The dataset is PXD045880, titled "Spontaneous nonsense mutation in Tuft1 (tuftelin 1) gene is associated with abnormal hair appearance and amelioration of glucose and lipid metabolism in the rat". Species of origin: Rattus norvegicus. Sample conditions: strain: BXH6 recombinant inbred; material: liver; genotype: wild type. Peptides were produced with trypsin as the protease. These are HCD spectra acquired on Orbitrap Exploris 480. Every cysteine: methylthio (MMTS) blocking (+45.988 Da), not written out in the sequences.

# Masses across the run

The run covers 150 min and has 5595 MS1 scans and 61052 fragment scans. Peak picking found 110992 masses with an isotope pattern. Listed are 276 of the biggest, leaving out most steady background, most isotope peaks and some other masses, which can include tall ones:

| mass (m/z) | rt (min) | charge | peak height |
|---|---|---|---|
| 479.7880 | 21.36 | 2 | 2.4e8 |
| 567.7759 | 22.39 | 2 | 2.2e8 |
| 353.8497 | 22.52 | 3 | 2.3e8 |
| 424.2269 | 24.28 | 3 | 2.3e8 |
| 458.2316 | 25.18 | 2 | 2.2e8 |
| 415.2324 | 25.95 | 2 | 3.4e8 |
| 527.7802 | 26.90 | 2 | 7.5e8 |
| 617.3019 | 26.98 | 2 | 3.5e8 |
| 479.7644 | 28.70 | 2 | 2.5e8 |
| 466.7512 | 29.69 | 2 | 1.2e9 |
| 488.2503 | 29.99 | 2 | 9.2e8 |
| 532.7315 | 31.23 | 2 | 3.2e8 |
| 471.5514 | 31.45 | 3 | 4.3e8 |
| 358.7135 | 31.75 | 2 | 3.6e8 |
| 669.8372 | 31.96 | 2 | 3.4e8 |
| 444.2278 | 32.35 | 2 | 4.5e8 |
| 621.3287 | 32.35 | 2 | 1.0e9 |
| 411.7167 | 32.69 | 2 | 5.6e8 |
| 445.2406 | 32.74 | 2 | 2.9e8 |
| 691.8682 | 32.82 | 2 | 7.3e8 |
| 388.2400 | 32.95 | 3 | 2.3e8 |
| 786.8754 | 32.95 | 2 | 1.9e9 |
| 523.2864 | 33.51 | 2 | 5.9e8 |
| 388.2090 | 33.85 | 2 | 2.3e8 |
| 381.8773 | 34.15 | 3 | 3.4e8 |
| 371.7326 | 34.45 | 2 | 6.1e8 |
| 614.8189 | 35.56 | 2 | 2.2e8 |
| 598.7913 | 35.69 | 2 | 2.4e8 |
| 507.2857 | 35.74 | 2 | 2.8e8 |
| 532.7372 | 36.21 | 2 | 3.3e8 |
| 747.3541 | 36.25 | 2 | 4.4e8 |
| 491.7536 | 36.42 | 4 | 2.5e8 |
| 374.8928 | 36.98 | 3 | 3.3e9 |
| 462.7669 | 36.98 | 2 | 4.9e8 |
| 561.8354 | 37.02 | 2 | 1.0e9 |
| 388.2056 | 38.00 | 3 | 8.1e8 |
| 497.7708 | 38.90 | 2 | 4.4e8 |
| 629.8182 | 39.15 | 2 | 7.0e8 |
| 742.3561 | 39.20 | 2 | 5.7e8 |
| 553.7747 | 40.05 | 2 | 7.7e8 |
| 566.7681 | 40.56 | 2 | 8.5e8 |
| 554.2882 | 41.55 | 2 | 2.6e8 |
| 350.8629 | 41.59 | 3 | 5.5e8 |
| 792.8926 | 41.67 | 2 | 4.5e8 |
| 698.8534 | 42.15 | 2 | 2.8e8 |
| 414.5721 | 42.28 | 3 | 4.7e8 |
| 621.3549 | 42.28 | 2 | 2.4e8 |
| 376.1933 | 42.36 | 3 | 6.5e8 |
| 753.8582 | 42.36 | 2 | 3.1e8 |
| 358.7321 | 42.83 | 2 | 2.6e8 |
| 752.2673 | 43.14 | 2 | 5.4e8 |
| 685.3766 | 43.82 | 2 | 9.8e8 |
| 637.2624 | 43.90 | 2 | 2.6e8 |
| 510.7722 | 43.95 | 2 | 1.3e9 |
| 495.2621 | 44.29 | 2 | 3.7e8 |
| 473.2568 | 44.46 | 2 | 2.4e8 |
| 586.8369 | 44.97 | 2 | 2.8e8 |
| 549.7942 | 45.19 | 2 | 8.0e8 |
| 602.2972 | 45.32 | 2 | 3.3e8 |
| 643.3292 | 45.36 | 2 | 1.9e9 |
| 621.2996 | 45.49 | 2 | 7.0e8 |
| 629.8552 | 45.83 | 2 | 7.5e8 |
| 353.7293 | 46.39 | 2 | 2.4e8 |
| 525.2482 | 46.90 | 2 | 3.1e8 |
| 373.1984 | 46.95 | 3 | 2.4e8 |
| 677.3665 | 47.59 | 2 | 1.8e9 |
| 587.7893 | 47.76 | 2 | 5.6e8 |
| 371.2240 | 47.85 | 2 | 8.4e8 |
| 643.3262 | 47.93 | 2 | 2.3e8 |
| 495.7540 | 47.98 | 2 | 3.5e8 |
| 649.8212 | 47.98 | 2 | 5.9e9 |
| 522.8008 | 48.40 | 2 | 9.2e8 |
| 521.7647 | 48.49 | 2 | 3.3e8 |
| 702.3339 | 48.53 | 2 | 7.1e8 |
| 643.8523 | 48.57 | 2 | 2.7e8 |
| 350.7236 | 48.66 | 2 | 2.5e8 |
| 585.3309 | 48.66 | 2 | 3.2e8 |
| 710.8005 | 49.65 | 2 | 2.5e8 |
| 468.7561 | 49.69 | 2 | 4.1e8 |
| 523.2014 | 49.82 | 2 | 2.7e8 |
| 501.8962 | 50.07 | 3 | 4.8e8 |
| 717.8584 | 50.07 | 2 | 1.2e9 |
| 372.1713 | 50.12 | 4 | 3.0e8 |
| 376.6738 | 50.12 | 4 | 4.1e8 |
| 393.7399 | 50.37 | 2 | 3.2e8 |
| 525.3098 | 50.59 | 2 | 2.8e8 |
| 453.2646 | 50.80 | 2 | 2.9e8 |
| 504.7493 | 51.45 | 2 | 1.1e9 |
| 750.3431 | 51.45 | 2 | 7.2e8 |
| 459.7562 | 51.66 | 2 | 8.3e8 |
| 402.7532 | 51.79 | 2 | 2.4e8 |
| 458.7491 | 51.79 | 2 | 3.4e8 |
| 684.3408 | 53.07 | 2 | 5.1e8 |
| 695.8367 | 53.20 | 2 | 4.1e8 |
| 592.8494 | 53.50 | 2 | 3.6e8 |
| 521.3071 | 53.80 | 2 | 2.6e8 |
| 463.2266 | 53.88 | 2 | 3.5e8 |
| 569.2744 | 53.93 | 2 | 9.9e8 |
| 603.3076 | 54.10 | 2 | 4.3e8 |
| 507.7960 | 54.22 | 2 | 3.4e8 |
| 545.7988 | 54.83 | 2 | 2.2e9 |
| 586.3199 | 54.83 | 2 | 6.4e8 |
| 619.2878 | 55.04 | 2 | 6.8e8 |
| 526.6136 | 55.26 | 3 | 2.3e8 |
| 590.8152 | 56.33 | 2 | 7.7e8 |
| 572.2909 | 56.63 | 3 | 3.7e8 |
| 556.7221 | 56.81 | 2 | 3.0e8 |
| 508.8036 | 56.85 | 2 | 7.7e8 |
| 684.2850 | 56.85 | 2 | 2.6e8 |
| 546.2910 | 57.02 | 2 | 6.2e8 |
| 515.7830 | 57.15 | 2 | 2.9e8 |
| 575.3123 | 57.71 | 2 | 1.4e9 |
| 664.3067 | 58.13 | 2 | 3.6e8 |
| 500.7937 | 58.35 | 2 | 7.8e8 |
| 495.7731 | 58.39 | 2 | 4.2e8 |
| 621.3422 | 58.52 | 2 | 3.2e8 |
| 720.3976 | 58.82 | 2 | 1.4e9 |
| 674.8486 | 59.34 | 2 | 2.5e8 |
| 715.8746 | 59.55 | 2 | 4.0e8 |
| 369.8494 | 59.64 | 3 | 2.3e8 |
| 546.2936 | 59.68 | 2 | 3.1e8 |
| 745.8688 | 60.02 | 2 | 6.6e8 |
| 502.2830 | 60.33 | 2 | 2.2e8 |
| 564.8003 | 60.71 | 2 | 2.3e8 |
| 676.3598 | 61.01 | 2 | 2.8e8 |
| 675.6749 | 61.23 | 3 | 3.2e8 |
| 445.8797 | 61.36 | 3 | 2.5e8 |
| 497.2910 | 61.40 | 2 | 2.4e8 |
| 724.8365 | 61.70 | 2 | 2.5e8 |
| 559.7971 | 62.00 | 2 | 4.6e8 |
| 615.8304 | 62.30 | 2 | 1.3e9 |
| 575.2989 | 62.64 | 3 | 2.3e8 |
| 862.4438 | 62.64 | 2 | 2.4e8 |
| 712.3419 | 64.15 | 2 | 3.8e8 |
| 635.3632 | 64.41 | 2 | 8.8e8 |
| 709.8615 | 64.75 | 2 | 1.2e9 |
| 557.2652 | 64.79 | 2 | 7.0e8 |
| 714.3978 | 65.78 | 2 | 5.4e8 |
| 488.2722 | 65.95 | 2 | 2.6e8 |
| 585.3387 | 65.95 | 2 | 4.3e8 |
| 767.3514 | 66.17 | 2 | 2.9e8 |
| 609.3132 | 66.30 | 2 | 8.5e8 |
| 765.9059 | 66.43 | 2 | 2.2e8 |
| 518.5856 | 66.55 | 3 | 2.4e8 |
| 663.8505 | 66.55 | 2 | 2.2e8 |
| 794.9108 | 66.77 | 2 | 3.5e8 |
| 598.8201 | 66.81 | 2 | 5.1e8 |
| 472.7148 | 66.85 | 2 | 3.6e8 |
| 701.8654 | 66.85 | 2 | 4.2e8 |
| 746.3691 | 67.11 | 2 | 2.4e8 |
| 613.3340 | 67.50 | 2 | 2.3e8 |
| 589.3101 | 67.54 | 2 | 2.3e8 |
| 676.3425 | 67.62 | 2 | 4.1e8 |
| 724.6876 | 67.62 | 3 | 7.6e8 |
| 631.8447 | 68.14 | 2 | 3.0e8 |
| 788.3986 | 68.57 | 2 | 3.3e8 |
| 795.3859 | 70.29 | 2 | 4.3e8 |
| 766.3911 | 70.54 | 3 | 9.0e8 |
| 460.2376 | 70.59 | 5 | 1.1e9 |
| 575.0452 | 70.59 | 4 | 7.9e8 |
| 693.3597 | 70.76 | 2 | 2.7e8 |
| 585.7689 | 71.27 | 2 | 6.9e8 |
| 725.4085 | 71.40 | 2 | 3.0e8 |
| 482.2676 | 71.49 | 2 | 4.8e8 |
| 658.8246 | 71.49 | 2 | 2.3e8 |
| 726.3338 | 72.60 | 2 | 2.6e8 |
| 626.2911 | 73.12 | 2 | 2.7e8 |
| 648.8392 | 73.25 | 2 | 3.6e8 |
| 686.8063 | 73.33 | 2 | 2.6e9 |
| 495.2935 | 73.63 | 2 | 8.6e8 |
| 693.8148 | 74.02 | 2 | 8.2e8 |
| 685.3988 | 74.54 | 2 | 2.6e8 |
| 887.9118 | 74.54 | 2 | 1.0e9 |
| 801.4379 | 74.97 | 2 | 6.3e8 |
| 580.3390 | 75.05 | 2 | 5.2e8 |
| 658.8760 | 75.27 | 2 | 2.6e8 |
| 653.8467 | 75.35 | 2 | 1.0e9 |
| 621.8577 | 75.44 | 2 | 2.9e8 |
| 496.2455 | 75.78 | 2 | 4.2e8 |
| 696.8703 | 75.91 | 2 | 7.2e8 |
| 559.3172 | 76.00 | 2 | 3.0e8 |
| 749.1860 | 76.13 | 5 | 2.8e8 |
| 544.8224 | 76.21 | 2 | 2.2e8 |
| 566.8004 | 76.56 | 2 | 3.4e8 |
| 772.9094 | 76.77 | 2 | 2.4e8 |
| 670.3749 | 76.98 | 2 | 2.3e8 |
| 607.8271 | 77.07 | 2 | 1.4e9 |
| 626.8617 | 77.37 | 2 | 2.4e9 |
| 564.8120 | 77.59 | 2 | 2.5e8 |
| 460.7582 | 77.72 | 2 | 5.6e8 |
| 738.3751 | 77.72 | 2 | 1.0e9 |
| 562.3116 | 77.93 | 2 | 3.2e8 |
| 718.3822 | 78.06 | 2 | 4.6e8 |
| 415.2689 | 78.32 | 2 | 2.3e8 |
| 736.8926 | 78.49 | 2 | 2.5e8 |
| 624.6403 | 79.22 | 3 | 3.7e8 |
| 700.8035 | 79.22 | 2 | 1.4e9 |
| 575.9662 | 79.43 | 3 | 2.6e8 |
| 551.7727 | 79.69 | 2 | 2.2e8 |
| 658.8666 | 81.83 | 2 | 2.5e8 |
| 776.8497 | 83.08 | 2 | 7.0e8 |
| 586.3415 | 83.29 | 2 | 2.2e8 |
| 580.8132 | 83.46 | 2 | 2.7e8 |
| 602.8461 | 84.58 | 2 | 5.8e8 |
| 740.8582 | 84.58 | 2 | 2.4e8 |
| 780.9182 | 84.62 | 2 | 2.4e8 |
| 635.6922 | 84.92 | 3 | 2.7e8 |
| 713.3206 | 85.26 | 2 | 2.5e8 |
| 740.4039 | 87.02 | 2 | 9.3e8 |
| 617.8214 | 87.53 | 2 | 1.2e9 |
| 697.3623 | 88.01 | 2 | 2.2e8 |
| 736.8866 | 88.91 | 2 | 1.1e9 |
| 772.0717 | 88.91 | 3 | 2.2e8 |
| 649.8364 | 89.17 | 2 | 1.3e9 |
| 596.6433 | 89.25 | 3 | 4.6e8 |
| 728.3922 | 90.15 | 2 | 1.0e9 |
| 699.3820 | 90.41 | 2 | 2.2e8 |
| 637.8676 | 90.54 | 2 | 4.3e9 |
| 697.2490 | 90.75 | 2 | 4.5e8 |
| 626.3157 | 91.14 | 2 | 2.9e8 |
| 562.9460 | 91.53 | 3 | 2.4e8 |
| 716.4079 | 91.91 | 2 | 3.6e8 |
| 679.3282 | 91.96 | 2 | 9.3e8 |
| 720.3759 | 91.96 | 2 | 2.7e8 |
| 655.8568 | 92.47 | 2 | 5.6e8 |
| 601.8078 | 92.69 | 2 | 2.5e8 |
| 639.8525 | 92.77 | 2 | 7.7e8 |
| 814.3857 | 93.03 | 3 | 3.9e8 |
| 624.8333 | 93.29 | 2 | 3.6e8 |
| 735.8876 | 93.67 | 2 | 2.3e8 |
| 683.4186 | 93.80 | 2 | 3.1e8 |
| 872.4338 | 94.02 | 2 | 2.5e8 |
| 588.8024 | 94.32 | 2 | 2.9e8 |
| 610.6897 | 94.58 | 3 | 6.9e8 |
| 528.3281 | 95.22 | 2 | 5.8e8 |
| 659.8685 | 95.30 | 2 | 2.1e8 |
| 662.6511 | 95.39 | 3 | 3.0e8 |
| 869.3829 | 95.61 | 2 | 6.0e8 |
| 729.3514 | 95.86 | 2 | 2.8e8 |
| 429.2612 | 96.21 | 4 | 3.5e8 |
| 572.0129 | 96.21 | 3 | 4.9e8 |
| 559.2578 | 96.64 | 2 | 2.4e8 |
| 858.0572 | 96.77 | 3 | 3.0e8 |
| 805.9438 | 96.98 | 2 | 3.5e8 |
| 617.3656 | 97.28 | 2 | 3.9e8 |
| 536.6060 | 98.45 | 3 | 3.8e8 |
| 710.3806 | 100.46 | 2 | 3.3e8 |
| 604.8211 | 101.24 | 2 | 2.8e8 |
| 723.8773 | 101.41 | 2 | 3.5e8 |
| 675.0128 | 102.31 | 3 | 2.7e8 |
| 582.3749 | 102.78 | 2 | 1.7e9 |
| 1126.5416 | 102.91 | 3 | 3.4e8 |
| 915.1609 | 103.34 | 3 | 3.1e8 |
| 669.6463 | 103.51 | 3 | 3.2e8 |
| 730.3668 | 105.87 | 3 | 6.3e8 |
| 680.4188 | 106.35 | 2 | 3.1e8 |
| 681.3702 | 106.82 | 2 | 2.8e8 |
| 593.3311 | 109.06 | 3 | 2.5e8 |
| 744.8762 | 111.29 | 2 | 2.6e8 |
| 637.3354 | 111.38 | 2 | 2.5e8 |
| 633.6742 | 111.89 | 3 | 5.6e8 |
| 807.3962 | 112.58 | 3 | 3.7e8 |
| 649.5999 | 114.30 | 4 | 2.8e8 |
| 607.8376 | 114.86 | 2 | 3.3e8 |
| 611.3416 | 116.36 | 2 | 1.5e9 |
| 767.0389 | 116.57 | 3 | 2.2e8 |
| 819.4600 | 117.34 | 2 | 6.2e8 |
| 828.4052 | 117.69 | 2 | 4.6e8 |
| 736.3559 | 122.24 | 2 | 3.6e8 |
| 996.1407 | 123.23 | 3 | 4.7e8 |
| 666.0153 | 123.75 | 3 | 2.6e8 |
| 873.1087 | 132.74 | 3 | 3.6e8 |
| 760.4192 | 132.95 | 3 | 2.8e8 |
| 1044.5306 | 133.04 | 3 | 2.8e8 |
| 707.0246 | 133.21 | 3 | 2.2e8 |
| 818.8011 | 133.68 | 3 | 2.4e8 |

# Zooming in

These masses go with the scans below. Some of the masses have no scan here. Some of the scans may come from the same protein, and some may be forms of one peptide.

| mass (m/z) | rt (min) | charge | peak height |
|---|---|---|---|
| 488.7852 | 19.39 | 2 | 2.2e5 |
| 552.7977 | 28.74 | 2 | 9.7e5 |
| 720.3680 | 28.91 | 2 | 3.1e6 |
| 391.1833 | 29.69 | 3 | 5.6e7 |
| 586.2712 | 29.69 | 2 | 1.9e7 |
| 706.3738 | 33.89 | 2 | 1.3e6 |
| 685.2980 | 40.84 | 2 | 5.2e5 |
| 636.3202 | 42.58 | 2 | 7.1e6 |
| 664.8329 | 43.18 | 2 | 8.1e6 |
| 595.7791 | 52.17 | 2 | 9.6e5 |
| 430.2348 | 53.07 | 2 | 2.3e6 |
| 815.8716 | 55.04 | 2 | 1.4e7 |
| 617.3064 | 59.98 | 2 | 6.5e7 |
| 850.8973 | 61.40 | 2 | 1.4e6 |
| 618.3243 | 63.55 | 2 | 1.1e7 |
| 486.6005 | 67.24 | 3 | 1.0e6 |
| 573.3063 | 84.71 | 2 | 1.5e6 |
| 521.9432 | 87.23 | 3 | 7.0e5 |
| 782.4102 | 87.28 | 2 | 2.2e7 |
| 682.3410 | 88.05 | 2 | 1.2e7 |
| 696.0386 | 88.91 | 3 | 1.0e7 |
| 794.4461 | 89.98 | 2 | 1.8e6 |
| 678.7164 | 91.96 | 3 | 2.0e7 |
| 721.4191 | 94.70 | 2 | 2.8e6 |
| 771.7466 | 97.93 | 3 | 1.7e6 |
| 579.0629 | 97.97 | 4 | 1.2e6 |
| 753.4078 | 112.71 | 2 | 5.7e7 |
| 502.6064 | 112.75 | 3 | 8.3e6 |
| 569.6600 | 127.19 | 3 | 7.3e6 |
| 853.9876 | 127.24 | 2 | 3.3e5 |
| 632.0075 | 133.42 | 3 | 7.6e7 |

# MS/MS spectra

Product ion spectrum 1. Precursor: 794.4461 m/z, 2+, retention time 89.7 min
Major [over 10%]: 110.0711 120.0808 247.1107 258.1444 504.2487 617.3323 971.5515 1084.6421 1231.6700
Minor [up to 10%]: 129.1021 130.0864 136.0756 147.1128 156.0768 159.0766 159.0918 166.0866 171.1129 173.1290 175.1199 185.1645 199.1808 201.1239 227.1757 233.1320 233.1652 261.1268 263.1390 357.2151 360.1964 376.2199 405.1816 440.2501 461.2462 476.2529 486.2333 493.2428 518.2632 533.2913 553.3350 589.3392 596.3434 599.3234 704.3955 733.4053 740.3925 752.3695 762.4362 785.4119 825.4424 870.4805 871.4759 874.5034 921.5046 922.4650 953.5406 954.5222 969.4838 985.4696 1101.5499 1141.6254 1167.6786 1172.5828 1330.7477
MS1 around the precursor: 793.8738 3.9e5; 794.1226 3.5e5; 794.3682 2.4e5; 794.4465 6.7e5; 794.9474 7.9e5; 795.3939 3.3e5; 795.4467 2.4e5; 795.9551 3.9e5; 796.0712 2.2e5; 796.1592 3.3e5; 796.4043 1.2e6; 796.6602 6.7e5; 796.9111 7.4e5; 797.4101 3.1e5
Sequences that fit:
- TGVVM(ox)IPGISQLTQK (high)
From: Acyl-coenzyme A synthetase ACSM5, mitochondrial (Acsm5, Q6AYT9)
Ion assignments: y1-18 129.10; y1-17 130.09; y1 147.11; b2 159.08; internal GI 171.11; internal IS-28 173.13; internal IS 201.12; internal M(ox)I-28 233.13; internal VM(ox) 247.11; b3 258.14; internal M(ox)I 261.13; b4 357.22; internal VM(ox)I 360.20; y3 376.22; b5-64 440.25; a5 476.25; b5-18 486.23; b5 504.25; b6-64 553.34; a6 589.34; internal PGISQL 596.34; b6-18 599.32; b6 617.33; y6 704.40; y8 874.50; y9-18 953.54; y9-17 954.52; y9 971.55; y10 1084.64; y11-64 1167.68; y11 1231.67; y12 1330.75

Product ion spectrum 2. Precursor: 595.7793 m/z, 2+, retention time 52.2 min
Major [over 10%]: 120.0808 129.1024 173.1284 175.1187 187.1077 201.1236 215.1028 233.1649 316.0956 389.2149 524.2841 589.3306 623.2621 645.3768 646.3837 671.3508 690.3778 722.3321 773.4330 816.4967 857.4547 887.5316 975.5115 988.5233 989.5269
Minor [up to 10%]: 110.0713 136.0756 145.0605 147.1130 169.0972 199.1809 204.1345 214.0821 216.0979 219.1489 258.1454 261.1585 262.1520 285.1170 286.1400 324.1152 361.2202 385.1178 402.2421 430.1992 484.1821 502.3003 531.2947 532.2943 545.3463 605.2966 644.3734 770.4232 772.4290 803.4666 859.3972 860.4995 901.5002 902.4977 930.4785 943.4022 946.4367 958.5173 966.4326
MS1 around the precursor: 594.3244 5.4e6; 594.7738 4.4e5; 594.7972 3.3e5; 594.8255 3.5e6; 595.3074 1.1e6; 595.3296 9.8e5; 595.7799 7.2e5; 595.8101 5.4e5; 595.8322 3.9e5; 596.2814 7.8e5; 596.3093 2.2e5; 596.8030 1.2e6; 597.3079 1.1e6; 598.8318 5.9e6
Sequences that fit:
- EGM(ox)SVFYVSR (high)
From: a variant or close relative of Long-chain fatty acid transport protein 2 (Slc27a2, P97524)
Ion assignments: Imm-F 120.08; Imm-Y 136.08; y1 175.12; y2 262.15; b3-18 316.10; y3 361.22; y4 524.28; y5 671.35; y6 770.42; y7 857.45

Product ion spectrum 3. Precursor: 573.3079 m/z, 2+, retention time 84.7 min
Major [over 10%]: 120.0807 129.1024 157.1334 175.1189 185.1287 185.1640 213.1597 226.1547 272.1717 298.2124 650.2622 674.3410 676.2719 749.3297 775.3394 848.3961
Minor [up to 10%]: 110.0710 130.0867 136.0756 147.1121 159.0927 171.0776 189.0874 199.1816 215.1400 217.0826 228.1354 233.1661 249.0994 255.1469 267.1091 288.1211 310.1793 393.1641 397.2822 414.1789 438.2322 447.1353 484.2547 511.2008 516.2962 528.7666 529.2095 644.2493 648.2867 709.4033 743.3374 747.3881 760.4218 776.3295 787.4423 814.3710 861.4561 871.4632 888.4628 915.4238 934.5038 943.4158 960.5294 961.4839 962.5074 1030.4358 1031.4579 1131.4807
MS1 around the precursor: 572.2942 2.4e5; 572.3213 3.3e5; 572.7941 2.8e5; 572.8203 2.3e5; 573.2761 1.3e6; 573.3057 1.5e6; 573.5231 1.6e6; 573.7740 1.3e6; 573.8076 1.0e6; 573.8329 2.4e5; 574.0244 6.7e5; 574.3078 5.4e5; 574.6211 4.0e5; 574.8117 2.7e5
Sequences that fit:
- ALIVVPCAEGK (high)
From: Splicing regulatory glutamine/lysine-rich protein 1 (Srek1, A6I5E3)
Ion assignments: y1-18 129.10; y1-17 130.09; y1 147.11; a2 157.13; b2 185.13; b3 298.21; b4 397.28; internal PCAE 447.14; y6 650.26; y7 749.33; y8 848.40; y9 961.48

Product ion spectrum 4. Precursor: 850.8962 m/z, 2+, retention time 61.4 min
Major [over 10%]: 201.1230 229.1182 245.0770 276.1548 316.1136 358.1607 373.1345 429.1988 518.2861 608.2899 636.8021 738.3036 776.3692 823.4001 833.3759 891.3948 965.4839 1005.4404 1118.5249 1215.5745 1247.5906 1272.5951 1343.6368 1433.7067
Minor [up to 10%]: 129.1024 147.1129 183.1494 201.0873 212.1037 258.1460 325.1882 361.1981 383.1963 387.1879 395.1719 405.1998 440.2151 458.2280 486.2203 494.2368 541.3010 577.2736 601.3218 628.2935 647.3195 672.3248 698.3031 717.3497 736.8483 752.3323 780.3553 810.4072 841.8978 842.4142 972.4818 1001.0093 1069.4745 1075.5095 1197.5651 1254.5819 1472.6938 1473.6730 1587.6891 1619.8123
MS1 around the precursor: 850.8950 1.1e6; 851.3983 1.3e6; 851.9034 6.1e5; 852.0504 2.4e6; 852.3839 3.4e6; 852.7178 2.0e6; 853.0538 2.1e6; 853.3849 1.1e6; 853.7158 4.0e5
Sequences that fit:
- IDEAGPLNDEELEEK (high)
From: SWI/SNF related, matrix associated, actin dependent regulator of chromatin, subfamily a, member 5 (Smarca5, A0A8I5ZQQ5)
Ion assignments: y1-18 129.10; y1 147.11; internal EA 201.09; a2 201.12; b2 229.12; internal DE 245.08; y2-18 258.15; y2 276.15; internal DEA 316.11; internal PLN 325.19; b3 358.16; internal DEAG 373.13; y3-18 387.19; y3 405.20; b4 429.20; internal PLND 440.22; a5 458.23; b5 486.22; y4 518.29; y10^2+ 608.29; y11-17^2+ 628.29; y11^2+ 636.80; y5 647.32; y12^2+ 672.32; internal PLNDEE 698.30; y13^2+ 736.85; y6 776.37; b8 810.41; p-18^2+ 841.90; y7 891.39; y8 1005.44; y9 1118.52; y10-18 1197.57; y10 1215.57; y11-18 1254.58; y11 1272.60; y12 1343.64; y13 1472.69; y14 1587.69

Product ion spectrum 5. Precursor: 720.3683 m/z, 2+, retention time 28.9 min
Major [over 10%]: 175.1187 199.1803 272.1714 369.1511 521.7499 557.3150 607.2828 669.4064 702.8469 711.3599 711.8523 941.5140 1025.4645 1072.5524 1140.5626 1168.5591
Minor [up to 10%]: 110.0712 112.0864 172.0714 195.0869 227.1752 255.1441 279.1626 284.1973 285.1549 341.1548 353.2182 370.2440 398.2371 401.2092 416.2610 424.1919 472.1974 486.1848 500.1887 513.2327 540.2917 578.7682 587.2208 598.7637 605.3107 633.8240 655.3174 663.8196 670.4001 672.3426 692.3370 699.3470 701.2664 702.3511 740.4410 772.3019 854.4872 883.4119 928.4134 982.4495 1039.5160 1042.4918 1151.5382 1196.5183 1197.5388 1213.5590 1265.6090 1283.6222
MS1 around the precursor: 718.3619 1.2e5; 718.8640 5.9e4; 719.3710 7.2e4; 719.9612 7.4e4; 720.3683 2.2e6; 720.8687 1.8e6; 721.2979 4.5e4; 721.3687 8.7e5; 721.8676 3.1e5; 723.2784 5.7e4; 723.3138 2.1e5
Sequences that fit:
- LLGNPGSEDREPR (high)
From: (3R)-3-hydroxyacyl-CoA dehydrogenase (Hsd17b8, Q6MGB5)
Ion assignments: Imm-R-17 112.09; internal GN 172.07; y1 175.12; a2 199.18; b2 227.18; y2-17 255.14; y2 272.17; b3 284.20; internal LGN 285.15; a4 370.24; b4 398.24; y3 401.21; internal PGSED 486.18; y9-17^2+ 513.23; y9^2+ 521.75; y4-17 540.29; y4 557.32; y10^2+ 578.77; y11-17^2+ 598.76; y11^2+ 607.28; y5-17 655.32; y12^2+ 663.82; y5 672.34; p-18^2+ 711.36; p-17^2+ 711.85; b9 883.41; y8-17 928.41; y9-17 1025.46; b10 1039.52; y9 1042.49; a11 1140.56; b11-17 1151.54; b11 1168.56; y11-17 1196.52; y11 1213.56; b12 1265.61

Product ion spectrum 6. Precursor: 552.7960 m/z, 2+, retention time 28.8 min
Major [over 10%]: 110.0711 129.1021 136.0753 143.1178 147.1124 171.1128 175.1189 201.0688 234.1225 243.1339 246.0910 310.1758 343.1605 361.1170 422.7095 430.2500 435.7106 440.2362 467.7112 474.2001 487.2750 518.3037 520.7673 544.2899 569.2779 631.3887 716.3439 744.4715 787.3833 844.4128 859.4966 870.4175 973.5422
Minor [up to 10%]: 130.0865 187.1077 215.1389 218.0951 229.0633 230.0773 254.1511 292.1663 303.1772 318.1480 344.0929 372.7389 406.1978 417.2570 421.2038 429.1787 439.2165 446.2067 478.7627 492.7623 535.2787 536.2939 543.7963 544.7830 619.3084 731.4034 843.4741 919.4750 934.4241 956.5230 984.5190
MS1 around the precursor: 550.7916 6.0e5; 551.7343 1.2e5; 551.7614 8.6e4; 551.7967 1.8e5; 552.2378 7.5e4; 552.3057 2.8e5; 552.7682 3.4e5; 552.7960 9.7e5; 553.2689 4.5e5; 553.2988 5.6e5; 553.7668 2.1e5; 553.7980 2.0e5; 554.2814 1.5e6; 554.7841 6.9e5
Sequences that fit:
- MNDLLTNRK (high)
From: Liver carboxylesterase B-1 (Q63010) (or a close relative)
Ion assignments: y1-18 129.10; y1-17 130.09; y1 147.11; internal LT 215.14; a2 218.10; b2-17 229.06; internal ND 230.08; b2 246.09; internal NDL 343.16; b3-17 344.09; b3 361.12; y6^2+ 372.74; y3 417.26; y7^2+ 430.25; a4 446.21; b4 474.20; y8-17^2+ 478.76; y8^2+ 487.28; y4 518.30; b5-18 569.28; y5 631.39; y6 744.47; y7 859.50; y8-17 956.52; y8 973.54
Further peaks fit a co-eluting peptide: GLM(ox)AFEHQR (2+, m/z 552.77): b2 171.11; y1 175.12; y2 303.18; b3 318.15; y3 440.24; y5 716.34; y6 787.38; y7 934.42

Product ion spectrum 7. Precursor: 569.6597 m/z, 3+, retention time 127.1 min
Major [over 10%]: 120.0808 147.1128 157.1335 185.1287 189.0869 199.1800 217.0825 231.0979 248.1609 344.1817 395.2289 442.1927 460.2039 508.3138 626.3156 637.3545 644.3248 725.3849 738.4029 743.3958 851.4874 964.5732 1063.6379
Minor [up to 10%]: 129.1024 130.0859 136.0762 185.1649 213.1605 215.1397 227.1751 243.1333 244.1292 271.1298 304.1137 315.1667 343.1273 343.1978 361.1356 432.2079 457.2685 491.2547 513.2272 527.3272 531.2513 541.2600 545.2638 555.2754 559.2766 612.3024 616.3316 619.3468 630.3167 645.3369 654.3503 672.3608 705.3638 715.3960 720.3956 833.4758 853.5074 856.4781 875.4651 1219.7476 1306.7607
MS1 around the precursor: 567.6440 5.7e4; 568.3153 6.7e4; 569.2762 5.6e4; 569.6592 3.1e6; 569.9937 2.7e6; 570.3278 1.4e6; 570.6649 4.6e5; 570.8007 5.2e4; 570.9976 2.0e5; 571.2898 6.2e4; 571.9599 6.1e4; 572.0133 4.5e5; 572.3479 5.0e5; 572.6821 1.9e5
Sequences that fit:
- AISESGVVLITELFTK (high)
From: Liver carboxylesterase B-1 (Q63010)
Ion assignments: Imm-F 120.08; y1-18 129.10; y1-17 130.09; y1 147.11; a2 157.13; b2 185.13; internal VL-28 185.16; internal SE-28 189.09; internal LI-28 199.18; internal VL 213.16; internal IT 215.14; internal SE 217.08; internal LI 227.18; internal TE 231.10; internal EL 243.13; internal SGV 244.13; y2 248.16; internal SES 304.11; internal SGVV 343.20; internal ITE 344.18; internal SESG 361.14; y3 395.23; internal LITE 457.27; y4 508.31; a7 616.33; y5-18 619.35; b7-18 626.32; y5 637.35; b7 644.32; a8 715.40; y6-18 720.40; b8-18 725.38; y6 738.40; b8 743.40; y7-18 833.48; y7 851.49; b9 856.48; y8 964.57; y9 1063.64; y12 1306.76

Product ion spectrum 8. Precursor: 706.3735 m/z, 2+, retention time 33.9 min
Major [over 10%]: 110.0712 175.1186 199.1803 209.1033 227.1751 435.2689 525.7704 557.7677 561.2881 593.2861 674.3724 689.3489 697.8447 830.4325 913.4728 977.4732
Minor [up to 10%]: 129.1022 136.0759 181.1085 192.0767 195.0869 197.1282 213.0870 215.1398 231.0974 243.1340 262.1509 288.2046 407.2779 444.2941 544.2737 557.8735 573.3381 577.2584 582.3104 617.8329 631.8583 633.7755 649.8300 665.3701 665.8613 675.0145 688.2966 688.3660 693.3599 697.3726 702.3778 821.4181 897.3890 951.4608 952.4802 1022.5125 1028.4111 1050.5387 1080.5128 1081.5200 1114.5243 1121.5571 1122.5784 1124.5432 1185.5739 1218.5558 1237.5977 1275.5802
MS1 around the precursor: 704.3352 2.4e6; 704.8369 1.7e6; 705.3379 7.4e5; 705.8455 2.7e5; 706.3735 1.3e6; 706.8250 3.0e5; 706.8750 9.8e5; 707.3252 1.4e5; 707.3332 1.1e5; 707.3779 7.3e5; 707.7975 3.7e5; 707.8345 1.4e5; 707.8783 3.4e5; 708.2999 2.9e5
Sequences that fit:
- LLAHM(ox)QEEGVIR (high)
From: Phosphoenolpyruvate carboxykinase, cytosolic [GTP] (Pck1, P07379)
Ion assignments: Imm-H 110.07; y1 175.12; internal AH-28 181.11; a2 199.18; internal AH 209.10; b2 227.18; y2 288.20; a4 407.28; b4 435.27; y4 444.29; y9-64^2+ 525.77; y9^2+ 557.77; y10-64^2+ 561.29; y5 573.34; b5 582.31; y10^2+ 593.29; y11-64^2+ 617.83; y11^2+ 649.83; p-64^2+ 674.37; p-18^2+ 697.37; y6 702.38; y7 830.43; y8-64 913.47; y8 977.47; y9-64 1050.54; y9 1114.52; b10 1124.54; y10 1185.57

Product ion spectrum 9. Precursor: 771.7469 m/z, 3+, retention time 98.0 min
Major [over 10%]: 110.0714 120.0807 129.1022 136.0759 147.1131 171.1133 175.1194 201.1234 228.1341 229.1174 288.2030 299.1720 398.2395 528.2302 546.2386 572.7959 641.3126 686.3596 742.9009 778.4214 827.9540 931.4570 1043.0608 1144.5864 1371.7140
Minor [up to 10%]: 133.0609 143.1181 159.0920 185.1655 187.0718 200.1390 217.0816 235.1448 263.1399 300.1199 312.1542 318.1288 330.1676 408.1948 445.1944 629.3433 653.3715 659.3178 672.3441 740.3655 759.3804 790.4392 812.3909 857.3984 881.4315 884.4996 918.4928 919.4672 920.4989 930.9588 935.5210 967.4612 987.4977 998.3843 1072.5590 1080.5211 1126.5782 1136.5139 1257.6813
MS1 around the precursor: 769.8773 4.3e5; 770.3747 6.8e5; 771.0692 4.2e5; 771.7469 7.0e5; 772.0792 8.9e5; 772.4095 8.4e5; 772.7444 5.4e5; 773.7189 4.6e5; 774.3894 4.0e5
Sequences that fit:
- DITDTLVAINIPEGAHHLDLR (high)
From: Lysosomal Pro-X carboxypeptidase (Prcp, D4AA31)
Ion assignments: Imm-H 110.07; internal VA-28 143.12; internal VA 171.11; y1 175.12; internal EG 187.07; internal IN-28 200.14; a2 201.12; internal TD 217.08; internal IN 228.13; b2 229.12; y2 288.20; internal AIN 299.17; internal TDT-18 300.12; b3-18 312.15; internal TDT 318.13; b3 330.17; internal VAIN 398.24; b4 445.19; b5-18 528.23; b5 546.24; y10^2+ 572.80; y11^2+ 629.34; b6-18 641.31; y5 653.37; b6 659.32; y12^2+ 686.36; y13^2+ 742.90; y14^2+ 778.42; y6 790.44; y15^2+ 827.95; y16^2+ 884.50; y8 918.49; y19^2+ 1043.06; y10-18 1126.58; y10 1144.59; y11 1257.68; y12 1371.71

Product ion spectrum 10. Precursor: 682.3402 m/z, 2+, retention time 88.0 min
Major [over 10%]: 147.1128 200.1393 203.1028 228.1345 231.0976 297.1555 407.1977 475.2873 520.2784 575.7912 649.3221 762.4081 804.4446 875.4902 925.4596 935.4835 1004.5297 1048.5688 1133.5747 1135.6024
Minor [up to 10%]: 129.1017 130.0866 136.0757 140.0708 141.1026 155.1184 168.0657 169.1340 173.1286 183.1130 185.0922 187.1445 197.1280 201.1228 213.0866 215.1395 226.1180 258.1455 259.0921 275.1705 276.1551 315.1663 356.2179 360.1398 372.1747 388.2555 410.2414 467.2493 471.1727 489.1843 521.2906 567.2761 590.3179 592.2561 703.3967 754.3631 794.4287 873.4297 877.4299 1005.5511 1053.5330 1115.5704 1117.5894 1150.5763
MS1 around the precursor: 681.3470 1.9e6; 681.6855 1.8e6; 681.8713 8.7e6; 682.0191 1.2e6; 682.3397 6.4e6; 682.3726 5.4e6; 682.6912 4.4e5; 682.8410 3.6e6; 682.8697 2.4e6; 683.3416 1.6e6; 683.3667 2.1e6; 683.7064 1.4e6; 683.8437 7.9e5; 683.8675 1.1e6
Sequences that fit:
- TEEELLEIMEK (low)
- TEEEILEIMEK (low)
Mass alone cannot separate the I and L versions.
From: Liver carboxylesterase B-1 (Q63010)
Ion assignments, assuming the first: y1-18 129.10; y1-17 130.09; y1 147.11; a2 203.10; b2-18 213.09; b2 231.10; y2-18 258.15; y2 276.16; internal ELL 356.22; b3 360.14; internal EEL 372.17; y3 407.20; b4-18 471.17; b4 489.18; y4 520.28; y5 649.32; y6 762.41; y7 875.49; y8 1004.53; y9-18 1115.57; y9 1133.57
Further peaks fit a co-eluting peptide: NISLMTLDSLQK (2+, m/z 681.87): b2 228.13; y2 275.17; b3 315.17; y3 388.26; y4 475.29; y5 590.32; y6 703.40; y7 804.44; y8 935.48; y9 1048.57; y10 1135.60

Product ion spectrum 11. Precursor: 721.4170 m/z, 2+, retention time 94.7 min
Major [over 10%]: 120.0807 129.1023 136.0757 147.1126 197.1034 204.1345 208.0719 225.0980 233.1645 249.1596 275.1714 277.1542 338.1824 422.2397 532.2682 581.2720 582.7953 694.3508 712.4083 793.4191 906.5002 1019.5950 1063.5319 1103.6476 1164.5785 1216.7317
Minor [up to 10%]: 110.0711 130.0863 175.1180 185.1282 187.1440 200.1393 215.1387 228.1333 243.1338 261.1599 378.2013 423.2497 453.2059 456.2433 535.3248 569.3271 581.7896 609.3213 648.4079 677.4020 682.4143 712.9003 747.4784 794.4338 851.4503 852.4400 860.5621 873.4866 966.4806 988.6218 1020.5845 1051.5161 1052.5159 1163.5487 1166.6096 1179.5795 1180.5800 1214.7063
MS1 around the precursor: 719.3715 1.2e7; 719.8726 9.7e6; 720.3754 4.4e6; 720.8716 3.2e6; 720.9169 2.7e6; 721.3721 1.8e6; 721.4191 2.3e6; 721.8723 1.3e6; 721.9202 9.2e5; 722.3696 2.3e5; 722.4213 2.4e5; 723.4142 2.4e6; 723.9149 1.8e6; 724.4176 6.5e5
Sequences that fit:
- SHIDQLVLIFAGK isolated at M+1 (fairly high)
From: Ubiquilin-1 (Ubqln1, Q9JJP9)
Ion assignments: Imm-H 110.07; Imm-F 120.08; y1-18 129.10; y1-17 130.09; y1 147.11; a2 197.10; y2 204.13; b2 225.10; internal IF-28 233.16; internal IF 261.16; y3 275.17; b3 338.18; y4 422.24; b4 453.21; internal DQLV 456.24; y5 535.32; b5 581.27; y6 648.41; y12^2+ 677.40; b6 694.35; p-17^2+ 712.41; y7 747.48; b7 793.42; y8 860.56; b8 906.50; y9 988.62; b9 1019.60; y10 1103.65; y11 1216.73

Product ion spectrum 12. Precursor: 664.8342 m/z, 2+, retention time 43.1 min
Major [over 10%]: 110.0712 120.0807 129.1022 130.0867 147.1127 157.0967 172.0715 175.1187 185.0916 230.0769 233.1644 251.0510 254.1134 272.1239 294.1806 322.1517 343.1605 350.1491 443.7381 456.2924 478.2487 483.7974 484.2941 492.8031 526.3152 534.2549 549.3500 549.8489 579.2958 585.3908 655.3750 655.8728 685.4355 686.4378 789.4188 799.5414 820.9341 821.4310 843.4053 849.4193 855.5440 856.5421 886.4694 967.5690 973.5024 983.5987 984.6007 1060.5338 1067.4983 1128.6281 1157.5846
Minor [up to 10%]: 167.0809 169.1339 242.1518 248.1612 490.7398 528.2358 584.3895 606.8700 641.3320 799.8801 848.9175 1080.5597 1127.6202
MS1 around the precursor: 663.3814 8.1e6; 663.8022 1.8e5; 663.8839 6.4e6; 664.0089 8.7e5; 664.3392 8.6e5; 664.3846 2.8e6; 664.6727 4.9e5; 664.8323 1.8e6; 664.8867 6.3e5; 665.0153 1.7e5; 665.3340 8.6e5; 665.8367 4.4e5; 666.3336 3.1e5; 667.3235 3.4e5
Sequences that fit:
- GNPSSPPVVDTMK (high)
From: Liver carboxylesterase B-1 (Q63010)
Ion assignments: y1-18 129.10; y1-17 130.09; y1 147.11; b2 172.07; internal PSS-18 254.11; internal PSS 272.12; internal PPV 294.18; y8^2+ 443.74; y9-18^2+ 478.25; y11^2+ 579.30; y7 789.42; y8 886.47; y9 973.50; y10 1060.53; y11 1157.58

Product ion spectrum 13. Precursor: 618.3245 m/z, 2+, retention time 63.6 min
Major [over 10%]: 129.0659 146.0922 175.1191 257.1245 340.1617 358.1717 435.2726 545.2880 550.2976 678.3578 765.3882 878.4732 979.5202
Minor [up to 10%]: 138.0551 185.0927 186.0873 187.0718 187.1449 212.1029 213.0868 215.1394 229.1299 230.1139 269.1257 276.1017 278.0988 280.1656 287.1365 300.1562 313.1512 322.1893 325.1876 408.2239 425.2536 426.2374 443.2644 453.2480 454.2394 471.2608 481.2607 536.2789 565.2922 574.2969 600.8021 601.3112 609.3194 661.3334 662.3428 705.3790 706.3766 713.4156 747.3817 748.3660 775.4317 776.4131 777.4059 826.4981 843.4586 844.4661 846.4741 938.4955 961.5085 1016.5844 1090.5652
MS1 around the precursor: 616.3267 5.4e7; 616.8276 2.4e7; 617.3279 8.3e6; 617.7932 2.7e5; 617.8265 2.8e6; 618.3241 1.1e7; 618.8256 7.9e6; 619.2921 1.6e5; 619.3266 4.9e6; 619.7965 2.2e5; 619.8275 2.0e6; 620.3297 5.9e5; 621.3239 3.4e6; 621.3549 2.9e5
Sequences that fit:
- AGQTLSQDLFR (high)
From: 3-hydroxyisobutyryl-CoA hydrolase, mitochondrial (Hibch, Q5XIE6)
Ion assignments: b2 129.07; y1 175.12; internal GQ 186.09; internal TL-28 187.14; internal QT-18 212.10; internal TL 215.14; a3 229.13; internal QT 230.11; b3 257.12; internal GQT-18 269.13; internal GQT 287.14; y2 322.19; b4-18 340.16; b4 358.17; y3 435.27; a5 443.26; b5-18 453.25; b5 471.26; y8-18^2+ 481.26; y9-18^2+ 545.29; y4 550.30; y10-17^2+ 574.30; p-18^2+ 609.32; y5-17 661.33; y5 678.36; y6-18 747.38; y6-17 748.37; y6 765.39; y7 878.47; y8-18 961.51; y8 979.52

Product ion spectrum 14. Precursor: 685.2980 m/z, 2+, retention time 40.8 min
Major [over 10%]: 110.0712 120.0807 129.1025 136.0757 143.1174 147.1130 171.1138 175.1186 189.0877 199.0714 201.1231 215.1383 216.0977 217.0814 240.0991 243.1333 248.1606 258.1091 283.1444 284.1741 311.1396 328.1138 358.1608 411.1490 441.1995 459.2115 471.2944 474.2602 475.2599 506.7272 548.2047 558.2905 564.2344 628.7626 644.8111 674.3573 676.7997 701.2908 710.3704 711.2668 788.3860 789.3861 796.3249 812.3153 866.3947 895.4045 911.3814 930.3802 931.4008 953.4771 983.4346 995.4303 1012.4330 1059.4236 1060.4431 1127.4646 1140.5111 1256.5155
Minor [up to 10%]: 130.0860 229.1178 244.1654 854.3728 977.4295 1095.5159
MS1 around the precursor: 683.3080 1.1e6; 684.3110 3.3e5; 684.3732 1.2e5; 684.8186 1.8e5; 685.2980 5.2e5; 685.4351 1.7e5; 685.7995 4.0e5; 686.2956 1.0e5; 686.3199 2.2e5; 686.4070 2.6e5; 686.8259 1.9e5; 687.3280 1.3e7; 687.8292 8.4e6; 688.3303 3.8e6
Sequences that fit:
- LEDTVTYHCSR (high)
From: Complement C2 (Q7TP05)
Ion assignments: Imm-H 110.07; Imm-Y 136.08; y1 175.12; internal DT-28 189.09; internal DT-18 199.07; internal TV 201.12; a2 215.14; internal DT 217.08; b2 243.13; b3 358.16; y3 411.15; b4-18 441.20; b4 459.21; y8^2+ 506.73; y4 548.20; y9^2+ 564.23; y10^2+ 628.76; y5 711.27; y6 812.32; y7 911.38; y8 1012.43; y9 1127.46; y10 1256.52

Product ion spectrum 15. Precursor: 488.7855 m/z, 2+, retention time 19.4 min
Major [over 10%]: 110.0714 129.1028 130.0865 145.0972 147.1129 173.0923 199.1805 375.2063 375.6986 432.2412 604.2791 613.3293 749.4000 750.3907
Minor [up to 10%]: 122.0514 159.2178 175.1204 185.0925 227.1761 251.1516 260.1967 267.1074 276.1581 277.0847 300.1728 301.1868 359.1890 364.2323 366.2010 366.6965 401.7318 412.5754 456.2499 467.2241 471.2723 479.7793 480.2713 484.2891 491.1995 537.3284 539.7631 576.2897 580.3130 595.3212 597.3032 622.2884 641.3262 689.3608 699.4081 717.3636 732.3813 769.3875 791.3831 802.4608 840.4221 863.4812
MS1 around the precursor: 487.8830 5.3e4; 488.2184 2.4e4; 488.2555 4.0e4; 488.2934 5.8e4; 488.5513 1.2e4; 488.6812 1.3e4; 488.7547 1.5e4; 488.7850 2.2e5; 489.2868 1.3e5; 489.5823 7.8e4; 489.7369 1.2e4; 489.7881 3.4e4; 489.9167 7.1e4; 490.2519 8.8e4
Sequences that fit:
- LLHESHLK (high)
From: Anoctamin (Ano6, A0A8I6AA94)
Ion assignments: Imm-H 110.07; y1-18 129.10; y1-17 130.09; y1 147.11; a2 199.18; b2 227.18; internal LH 251.15; y2 260.20; internal HE 267.11; b6^2+ 359.19; b3 364.23; y6-18^2+ 366.70; y6^2+ 375.70; y7^2+ 432.24; internal LHES 467.22; p-18^2+ 479.78; p-17^2+ 480.27; y4 484.29; internal HESH 491.20; b5 580.31; y5-18 595.32; y5 613.33; b6 717.36; y6-18 732.38; y6 750.39; y7 863.48

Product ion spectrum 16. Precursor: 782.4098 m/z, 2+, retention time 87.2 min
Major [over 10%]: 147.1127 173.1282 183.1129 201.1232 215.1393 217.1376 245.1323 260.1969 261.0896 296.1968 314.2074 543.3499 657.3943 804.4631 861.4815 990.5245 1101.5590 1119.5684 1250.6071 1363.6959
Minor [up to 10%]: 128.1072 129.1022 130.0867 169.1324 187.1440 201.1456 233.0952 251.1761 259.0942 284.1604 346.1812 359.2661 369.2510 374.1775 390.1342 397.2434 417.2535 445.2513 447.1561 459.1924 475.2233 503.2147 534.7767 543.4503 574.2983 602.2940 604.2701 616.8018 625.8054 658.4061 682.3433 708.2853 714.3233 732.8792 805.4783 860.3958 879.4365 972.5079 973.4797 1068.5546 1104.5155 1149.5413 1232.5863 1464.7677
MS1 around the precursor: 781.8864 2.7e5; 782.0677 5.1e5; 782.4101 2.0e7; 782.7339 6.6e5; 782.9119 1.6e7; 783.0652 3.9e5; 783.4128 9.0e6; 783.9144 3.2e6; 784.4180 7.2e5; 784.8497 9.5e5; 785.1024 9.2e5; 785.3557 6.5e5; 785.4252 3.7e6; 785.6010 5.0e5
Sequences that fit:
- VTLMEEGFNPSVIK (high)
From: Long-chain fatty acid transport protein 2 (Slc27a2, P97524)
Ion assignments: y1-18 129.10; y1-17 130.09; y1 147.11; a2 173.13; b2-18 183.11; internal TL-28 187.14; b2 201.12; internal TL 215.14; internal LM-28 217.14; internal ME-28 233.10; internal LM 245.13; internal EE 259.09; y2 260.20; internal ME 261.09; internal PSV 284.16; b3-18 296.20; b3 314.21; internal TLM 346.18; y3 359.27; internal LME 374.18; internal MEE 390.13; internal PSVI 397.24; a4 417.25; b4 445.25; internal MEEG 447.16; internal TLME 475.22; internal LMEE 503.21; y5 543.35; b5 574.30; y11-18^2+ 616.80; y11^2+ 625.81; y6 657.39; y12^2+ 682.34; y13^2+ 732.88; y7 804.46; y8 861.48; y9-18 972.51; y9 990.52; y10-18 1101.56; y10 1119.57; y11-18 1232.59; y11 1250.61; y12 1363.70

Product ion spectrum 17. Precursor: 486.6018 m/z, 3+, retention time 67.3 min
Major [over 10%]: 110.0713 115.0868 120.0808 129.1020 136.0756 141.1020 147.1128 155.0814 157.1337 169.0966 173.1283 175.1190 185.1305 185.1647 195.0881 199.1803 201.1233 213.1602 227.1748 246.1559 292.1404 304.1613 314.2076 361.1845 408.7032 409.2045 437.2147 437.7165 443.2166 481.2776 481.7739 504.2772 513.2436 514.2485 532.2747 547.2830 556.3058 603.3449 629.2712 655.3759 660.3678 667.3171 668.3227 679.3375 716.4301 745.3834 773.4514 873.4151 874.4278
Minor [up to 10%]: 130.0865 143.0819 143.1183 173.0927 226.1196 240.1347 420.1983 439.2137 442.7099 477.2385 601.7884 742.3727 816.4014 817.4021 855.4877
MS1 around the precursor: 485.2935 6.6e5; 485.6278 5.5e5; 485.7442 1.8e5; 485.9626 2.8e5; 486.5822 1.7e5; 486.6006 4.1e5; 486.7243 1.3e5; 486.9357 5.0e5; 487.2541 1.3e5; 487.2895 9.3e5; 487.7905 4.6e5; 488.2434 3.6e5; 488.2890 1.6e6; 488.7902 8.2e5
Sequences that fit:
- VLDDGELLVQQTK (fairly high)
From: Vesicle-fusing ATPase (Nsf, Q9QUL6)
Ion assignments: y1-18 129.10; y1-17 130.09; y1 147.11; a2 185.16; b2 213.16; b4 443.22; y4 504.28; y5 603.34; b6 629.27; y6 716.43

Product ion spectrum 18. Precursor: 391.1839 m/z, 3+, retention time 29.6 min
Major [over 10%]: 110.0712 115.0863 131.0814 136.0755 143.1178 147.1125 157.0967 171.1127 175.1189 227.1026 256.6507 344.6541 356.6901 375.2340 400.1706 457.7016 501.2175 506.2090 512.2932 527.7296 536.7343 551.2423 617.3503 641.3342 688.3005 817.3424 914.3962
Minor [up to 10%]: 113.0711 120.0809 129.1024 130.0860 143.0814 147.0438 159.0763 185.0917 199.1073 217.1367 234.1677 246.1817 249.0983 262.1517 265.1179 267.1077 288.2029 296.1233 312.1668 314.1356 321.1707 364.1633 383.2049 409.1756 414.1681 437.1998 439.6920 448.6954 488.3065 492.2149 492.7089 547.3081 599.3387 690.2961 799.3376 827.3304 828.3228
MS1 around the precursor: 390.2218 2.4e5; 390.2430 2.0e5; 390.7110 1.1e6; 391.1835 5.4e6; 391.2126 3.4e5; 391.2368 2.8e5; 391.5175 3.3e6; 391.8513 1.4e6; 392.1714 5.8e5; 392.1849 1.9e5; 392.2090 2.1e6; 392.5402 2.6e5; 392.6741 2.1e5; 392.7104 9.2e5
Sequences that fit:
- VASPEHNCLR (high)
From: Acyl-coenzyme A synthetase ACSM5, mitochondrial (Acsm5, Q6AYT9)
Ion assignments: Imm-H 110.07; internal AS-28 131.08; a2 143.12; internal SP-28 157.10; internal AS 159.08; b2 171.11; y1 175.12; internal SP 185.09; internal PE-28 199.11; internal PE 227.10; internal EH-18 249.10; internal EH 267.11; y2 288.20; internal SPE-18 296.12; internal SPE 314.14; y5^2+ 344.65; internal PEH 364.16; y6-18^2+ 400.17; y6^2+ 409.18; y3 437.20; y7-18^2+ 448.70; y7^2+ 457.70; y8-18^2+ 492.21; y8-17^2+ 492.71; y8^2+ 501.22; y9-18^2+ 527.73; y9^2+ 536.73; y4 551.24; y5 688.30; y6-18 799.34; y6 817.34; y7 914.40

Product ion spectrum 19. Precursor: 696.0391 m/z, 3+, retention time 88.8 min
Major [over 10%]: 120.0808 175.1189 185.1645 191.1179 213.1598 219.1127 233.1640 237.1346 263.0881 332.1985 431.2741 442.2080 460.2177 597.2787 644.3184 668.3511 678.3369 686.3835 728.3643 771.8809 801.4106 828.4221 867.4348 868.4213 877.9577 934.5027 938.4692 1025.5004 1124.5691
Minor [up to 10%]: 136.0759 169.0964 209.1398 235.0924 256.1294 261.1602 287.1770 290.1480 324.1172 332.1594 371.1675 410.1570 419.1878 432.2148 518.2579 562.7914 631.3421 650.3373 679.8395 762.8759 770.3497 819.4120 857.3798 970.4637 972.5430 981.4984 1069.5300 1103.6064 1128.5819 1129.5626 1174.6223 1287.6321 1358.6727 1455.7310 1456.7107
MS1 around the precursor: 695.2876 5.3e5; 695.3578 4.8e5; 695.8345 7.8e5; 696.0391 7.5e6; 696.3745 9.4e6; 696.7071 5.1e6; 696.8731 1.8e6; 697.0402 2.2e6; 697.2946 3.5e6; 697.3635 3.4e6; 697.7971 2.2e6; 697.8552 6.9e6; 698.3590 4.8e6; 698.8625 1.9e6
Sequences that fit:
- AFIVLSPAYVSHDPEALTR (high)
From: Acyl-coenzyme A synthetase ACSM5, mitochondrial (Acsm5, Q6AYT9)
Ion assignments: Imm-F 120.08; Imm-Y 136.08; internal PA 169.10; y1 175.12; internal IV-28 185.16; a2 191.12; internal IV 213.16; b2 219.11; internal FI-28 233.16; internal SPA 256.13; internal FI 261.16; internal PAY 332.16; b3 332.20; internal PAYVS 518.26; y10^2+ 562.79; y11^2+ 644.32; y12^2+ 679.84; y6 686.38; y13^2+ 728.36; y14-18^2+ 762.88; y14^2+ 771.88; y7 801.41; y15-18^2+ 819.41; y15^2+ 828.42; y16^2+ 877.96; y17^2+ 934.50; y8 938.47; y9 1025.50; y10 1124.57; y11 1287.63; y12 1358.67; y13 1455.73

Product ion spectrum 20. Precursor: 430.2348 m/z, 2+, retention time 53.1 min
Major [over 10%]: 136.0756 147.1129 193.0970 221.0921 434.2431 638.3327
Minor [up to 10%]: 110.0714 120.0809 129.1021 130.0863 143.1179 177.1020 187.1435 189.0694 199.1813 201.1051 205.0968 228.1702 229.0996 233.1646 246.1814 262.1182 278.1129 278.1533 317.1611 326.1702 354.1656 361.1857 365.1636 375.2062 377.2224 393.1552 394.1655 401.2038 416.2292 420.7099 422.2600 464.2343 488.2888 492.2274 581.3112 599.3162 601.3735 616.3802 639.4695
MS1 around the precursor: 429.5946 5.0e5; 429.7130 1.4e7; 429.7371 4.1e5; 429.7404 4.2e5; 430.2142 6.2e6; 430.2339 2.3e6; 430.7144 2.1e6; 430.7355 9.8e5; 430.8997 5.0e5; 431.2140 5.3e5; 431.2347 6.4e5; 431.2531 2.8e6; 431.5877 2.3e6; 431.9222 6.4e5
Sequences that fit:
- EELLPMK (fairly high)
From: Complement C2 (Q7TP05)
Ion assignments: y1-18 129.10; y1-17 130.09; y1 147.11; y2 278.15; b3-18 354.17; y3 375.21; y4 488.29; y5 601.37

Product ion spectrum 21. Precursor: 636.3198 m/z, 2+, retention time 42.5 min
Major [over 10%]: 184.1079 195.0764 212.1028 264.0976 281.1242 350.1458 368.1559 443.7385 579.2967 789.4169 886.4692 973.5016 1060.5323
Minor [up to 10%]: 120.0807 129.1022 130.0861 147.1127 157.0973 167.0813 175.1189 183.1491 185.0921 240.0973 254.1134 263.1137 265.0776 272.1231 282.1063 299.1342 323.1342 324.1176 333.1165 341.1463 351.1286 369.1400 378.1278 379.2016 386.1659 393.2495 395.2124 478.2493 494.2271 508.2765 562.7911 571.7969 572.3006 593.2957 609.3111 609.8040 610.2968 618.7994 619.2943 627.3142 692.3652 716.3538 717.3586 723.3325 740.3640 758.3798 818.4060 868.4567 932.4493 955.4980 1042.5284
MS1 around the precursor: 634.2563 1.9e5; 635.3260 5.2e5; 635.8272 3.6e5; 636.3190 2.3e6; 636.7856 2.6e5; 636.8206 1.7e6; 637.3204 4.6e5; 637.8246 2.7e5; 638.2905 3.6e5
Compared with scan 12, this peptide measures about 57.03 Da lighter. Recurring here: that scan's y1, y7, y8, y8^2+, y9, y10 and y11^2+.
Sequences that fit:
- NPSSPPVVDTMK (high)
From: Liver carboxylesterase B-1 (Q63010)
Ion assignments: y1-18 129.10; y1-17 130.09; y1 147.11; internal PS-28 157.10; internal PS-18 167.08; a2 184.11; internal PS 185.09; b2-17 195.08; b2 212.10; internal PSS-18 254.11; internal PSS 272.12; b3-18 281.12; b3-17 282.11; b3 299.13; b4-18 368.16; b4-17 369.14; y3 379.20; b4 386.17; internal PPVV 393.25; y7^2+ 395.21; y8^2+ 443.74; y9-18^2+ 478.25; y4 494.23; internal PPVVD 508.28; y11^2+ 579.30; y5 593.30; p-18^2+ 627.31; y6 692.37; y7 789.42; y8-18 868.46; y8 886.47; y9-18 955.50; y9 973.50; y10-18 1042.53; y10 1060.53

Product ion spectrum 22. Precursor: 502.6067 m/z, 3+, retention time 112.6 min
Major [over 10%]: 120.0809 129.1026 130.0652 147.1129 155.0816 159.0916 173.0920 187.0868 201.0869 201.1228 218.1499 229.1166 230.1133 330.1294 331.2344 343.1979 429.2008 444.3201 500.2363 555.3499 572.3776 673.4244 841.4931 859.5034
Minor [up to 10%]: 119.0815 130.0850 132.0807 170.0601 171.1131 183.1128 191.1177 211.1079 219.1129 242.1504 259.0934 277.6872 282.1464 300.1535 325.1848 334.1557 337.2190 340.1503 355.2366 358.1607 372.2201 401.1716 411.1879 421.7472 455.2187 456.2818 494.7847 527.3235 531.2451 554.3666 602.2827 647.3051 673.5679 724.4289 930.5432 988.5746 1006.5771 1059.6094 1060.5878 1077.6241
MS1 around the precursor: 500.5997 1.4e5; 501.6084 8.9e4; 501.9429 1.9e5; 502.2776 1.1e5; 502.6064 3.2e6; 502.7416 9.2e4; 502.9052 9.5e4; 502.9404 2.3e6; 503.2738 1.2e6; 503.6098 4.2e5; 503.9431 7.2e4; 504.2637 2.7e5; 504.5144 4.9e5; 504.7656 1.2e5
Sequences that fit:
- AEEVAFWTQLLAK (high)
From: Liver carboxylesterase B-1 (Q63010) (or a close relative)
Ion assignments: Imm-F 120.08; y1-18 129.10; y1-17 130.09; y1 147.11; Imm-W 159.09; internal VA 171.11; a2 173.09; internal AF-28 191.12; b2 201.09; y2-17 201.12; internal EV-18 211.11; y2 218.15; internal AF 219.11; internal EV 229.12; internal TQ 230.11; internal QL 242.15; internal EE 259.09; internal EVA-18 282.15; internal EVA 300.15; internal TQL-18 325.18; b3 330.13; y3 331.23; internal FW 334.16; y6^2+ 337.22; internal EEV-18 340.15; internal TQL 343.20; internal QLL 355.24; internal EEV 358.16; b4-18 411.19; y7-17^2+ 421.75; b4 429.20; y4 444.32; internal TQLL 456.28; y8-18^2+ 494.78; b5 500.24; y5-17 555.35; y5 572.38; b6 647.31; y6 673.42; y7-18 841.49; y7 859.50; y8-18 988.57; y8 1006.58; y9-18 1059.61; y9-17 1060.59; y9 1077.62

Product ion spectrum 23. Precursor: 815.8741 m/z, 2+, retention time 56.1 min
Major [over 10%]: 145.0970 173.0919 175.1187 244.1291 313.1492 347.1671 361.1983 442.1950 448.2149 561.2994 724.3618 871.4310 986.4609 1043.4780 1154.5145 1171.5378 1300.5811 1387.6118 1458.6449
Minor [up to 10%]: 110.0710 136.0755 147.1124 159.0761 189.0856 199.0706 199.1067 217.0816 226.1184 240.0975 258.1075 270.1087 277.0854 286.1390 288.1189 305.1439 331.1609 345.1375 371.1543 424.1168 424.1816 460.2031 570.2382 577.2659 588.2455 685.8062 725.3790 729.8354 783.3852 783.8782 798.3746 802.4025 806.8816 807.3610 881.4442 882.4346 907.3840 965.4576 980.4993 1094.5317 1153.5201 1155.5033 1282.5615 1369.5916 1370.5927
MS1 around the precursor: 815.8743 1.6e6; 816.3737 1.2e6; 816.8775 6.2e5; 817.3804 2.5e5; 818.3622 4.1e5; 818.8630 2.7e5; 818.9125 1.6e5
Sequences that fit:
- TAASEQGDFYITGDR (high)
From: Acyl-coenzyme A synthetase ACSM5, mitochondrial (Acsm5, Q6AYT9)
Ion assignments: Imm-Y 136.08; a2 145.10; internal AS 159.08; b2 173.09; y1 175.12; internal SE-28 189.09; internal SE-18 199.07; internal SE 217.08; b3-18 226.12; internal EQ-18 240.10; b3 244.13; internal EQ 258.11; internal ASE-18 270.11; internal ASE 288.12; b4-18 313.15; b4 331.16; internal SEQ 345.14; y3 347.17; b5-18 442.20; y4 448.21; b5 460.20; y5 561.30; y10-18^2+ 577.27; y6 724.36; y13^2+ 729.84; p-17^2+ 807.36; y7 871.43; b9 907.38; y8 986.46; y9 1043.48; y10-18 1153.52; y10-17 1154.51; y10 1171.54; y11-18 1282.56; y11 1300.58; y12-18 1369.59; y12-17 1370.59; y12 1387.61; y13 1458.64

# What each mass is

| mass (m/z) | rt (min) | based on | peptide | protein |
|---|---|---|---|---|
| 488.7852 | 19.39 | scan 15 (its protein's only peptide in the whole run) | LLHESHLK | Ano6 (rests on one peptide) |
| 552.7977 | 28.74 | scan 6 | MNDLLTNRK | Liver carboxylesterase B-1 (Q63010) (or a close relative) |
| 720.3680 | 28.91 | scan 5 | LLGNPGSEDREPR | Hsd17b8 |
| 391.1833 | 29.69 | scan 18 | VASPEHNCLR | Acsm5 |
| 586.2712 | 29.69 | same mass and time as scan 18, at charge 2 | VASPEHNCLR | Acsm5 |
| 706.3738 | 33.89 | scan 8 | LLAHM(ox)QEEGVIR | Pck1 |
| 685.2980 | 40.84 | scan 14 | LEDTVTYHCSR | Complement C2 (Q7TP05) |
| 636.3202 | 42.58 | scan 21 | NPSSPPVVDTMK | Liver carboxylesterase B-1 (Q63010) |
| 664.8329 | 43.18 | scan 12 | GNPSSPPVVDTMK | Liver carboxylesterase B-1 (Q63010) |
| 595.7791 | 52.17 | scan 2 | EGM(ox)SVFYVSR | a variant or close relative of Slc27a2 |
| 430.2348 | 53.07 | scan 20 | EELLPMK | Complement C2 (Q7TP05) |
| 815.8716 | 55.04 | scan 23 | TAASEQGDFYITGDR | Acsm5 |
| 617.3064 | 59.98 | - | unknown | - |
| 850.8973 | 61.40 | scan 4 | IDEAGPLNDEELEEK | Smarca5 |
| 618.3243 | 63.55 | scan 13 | AGQTLSQDLFR | Hibch |
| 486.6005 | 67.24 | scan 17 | VLDDGELLVQQTK | Nsf |
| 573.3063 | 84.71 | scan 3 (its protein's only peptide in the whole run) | ALIVVPCAEGK | Srek1 (rests on one peptide) |
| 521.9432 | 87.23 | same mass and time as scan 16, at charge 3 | VTLMEEGFNPSVIK | Slc27a2 |
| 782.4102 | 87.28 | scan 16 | VTLMEEGFNPSVIK | Slc27a2 |
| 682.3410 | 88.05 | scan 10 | TEEELLEIMEK (I or L uncertain) | Liver carboxylesterase B-1 (Q63010) |
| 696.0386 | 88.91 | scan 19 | AFIVLSPAYVSHDPEALTR | Acsm5 |
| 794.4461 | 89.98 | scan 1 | TGVVM(ox)IPGISQLTQK | Acsm5 |
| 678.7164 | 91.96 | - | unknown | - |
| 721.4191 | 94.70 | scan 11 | SHIDQLVLIFAGK isolated at M+1 | Ubqln1 |
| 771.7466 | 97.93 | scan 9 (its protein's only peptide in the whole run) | DITDTLVAINIPEGAHHLDLR | Prcp (rests on one peptide) |
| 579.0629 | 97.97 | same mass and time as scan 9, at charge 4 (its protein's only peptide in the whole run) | DITDTLVAINIPEGAHHLDLR | Prcp (rests on one peptide) |
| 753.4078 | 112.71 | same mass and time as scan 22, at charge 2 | AEEVAFWTQLLAK | Liver carboxylesterase B-1 (Q63010) (or a close relative) |
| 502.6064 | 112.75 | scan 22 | AEEVAFWTQLLAK | Liver carboxylesterase B-1 (Q63010) (or a close relative) |
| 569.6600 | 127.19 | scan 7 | AISESGVVLITELFTK | Liver carboxylesterase B-1 (Q63010) |
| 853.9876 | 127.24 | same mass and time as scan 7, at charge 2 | AISESGVVLITELFTK | Liver carboxylesterase B-1 (Q63010) |
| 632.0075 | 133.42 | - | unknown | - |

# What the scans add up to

- Scans 1, 18, 19 and 23: 4 peptides of Acyl-coenzyme A synthetase ACSM5, mitochondrial (Acsm5, Q6AYT9). These scans cover residues 137-151, 208-217, 441-455 and 515-533 of its 578 residues.
- Scans 2 and 16: 2 peptides of Long-chain fatty acid transport protein 2 (Slc27a2, P97524) or of its close relatives.
- Scans 6, 7, 10, 12, 21 and 22: 6 peptides of Liver carboxylesterase B-1 (Q63010). These scans cover residues 18-30, 97-105, 243-258, 289-299 and 539-551 of its 561 residues. 2 of the peptides could also come from a close relative.
- Scans 14 and 20: 2 peptides of Complement C2 (Q7TP05). These scans cover residues 535-545 and 972-978 of its 1116 residues.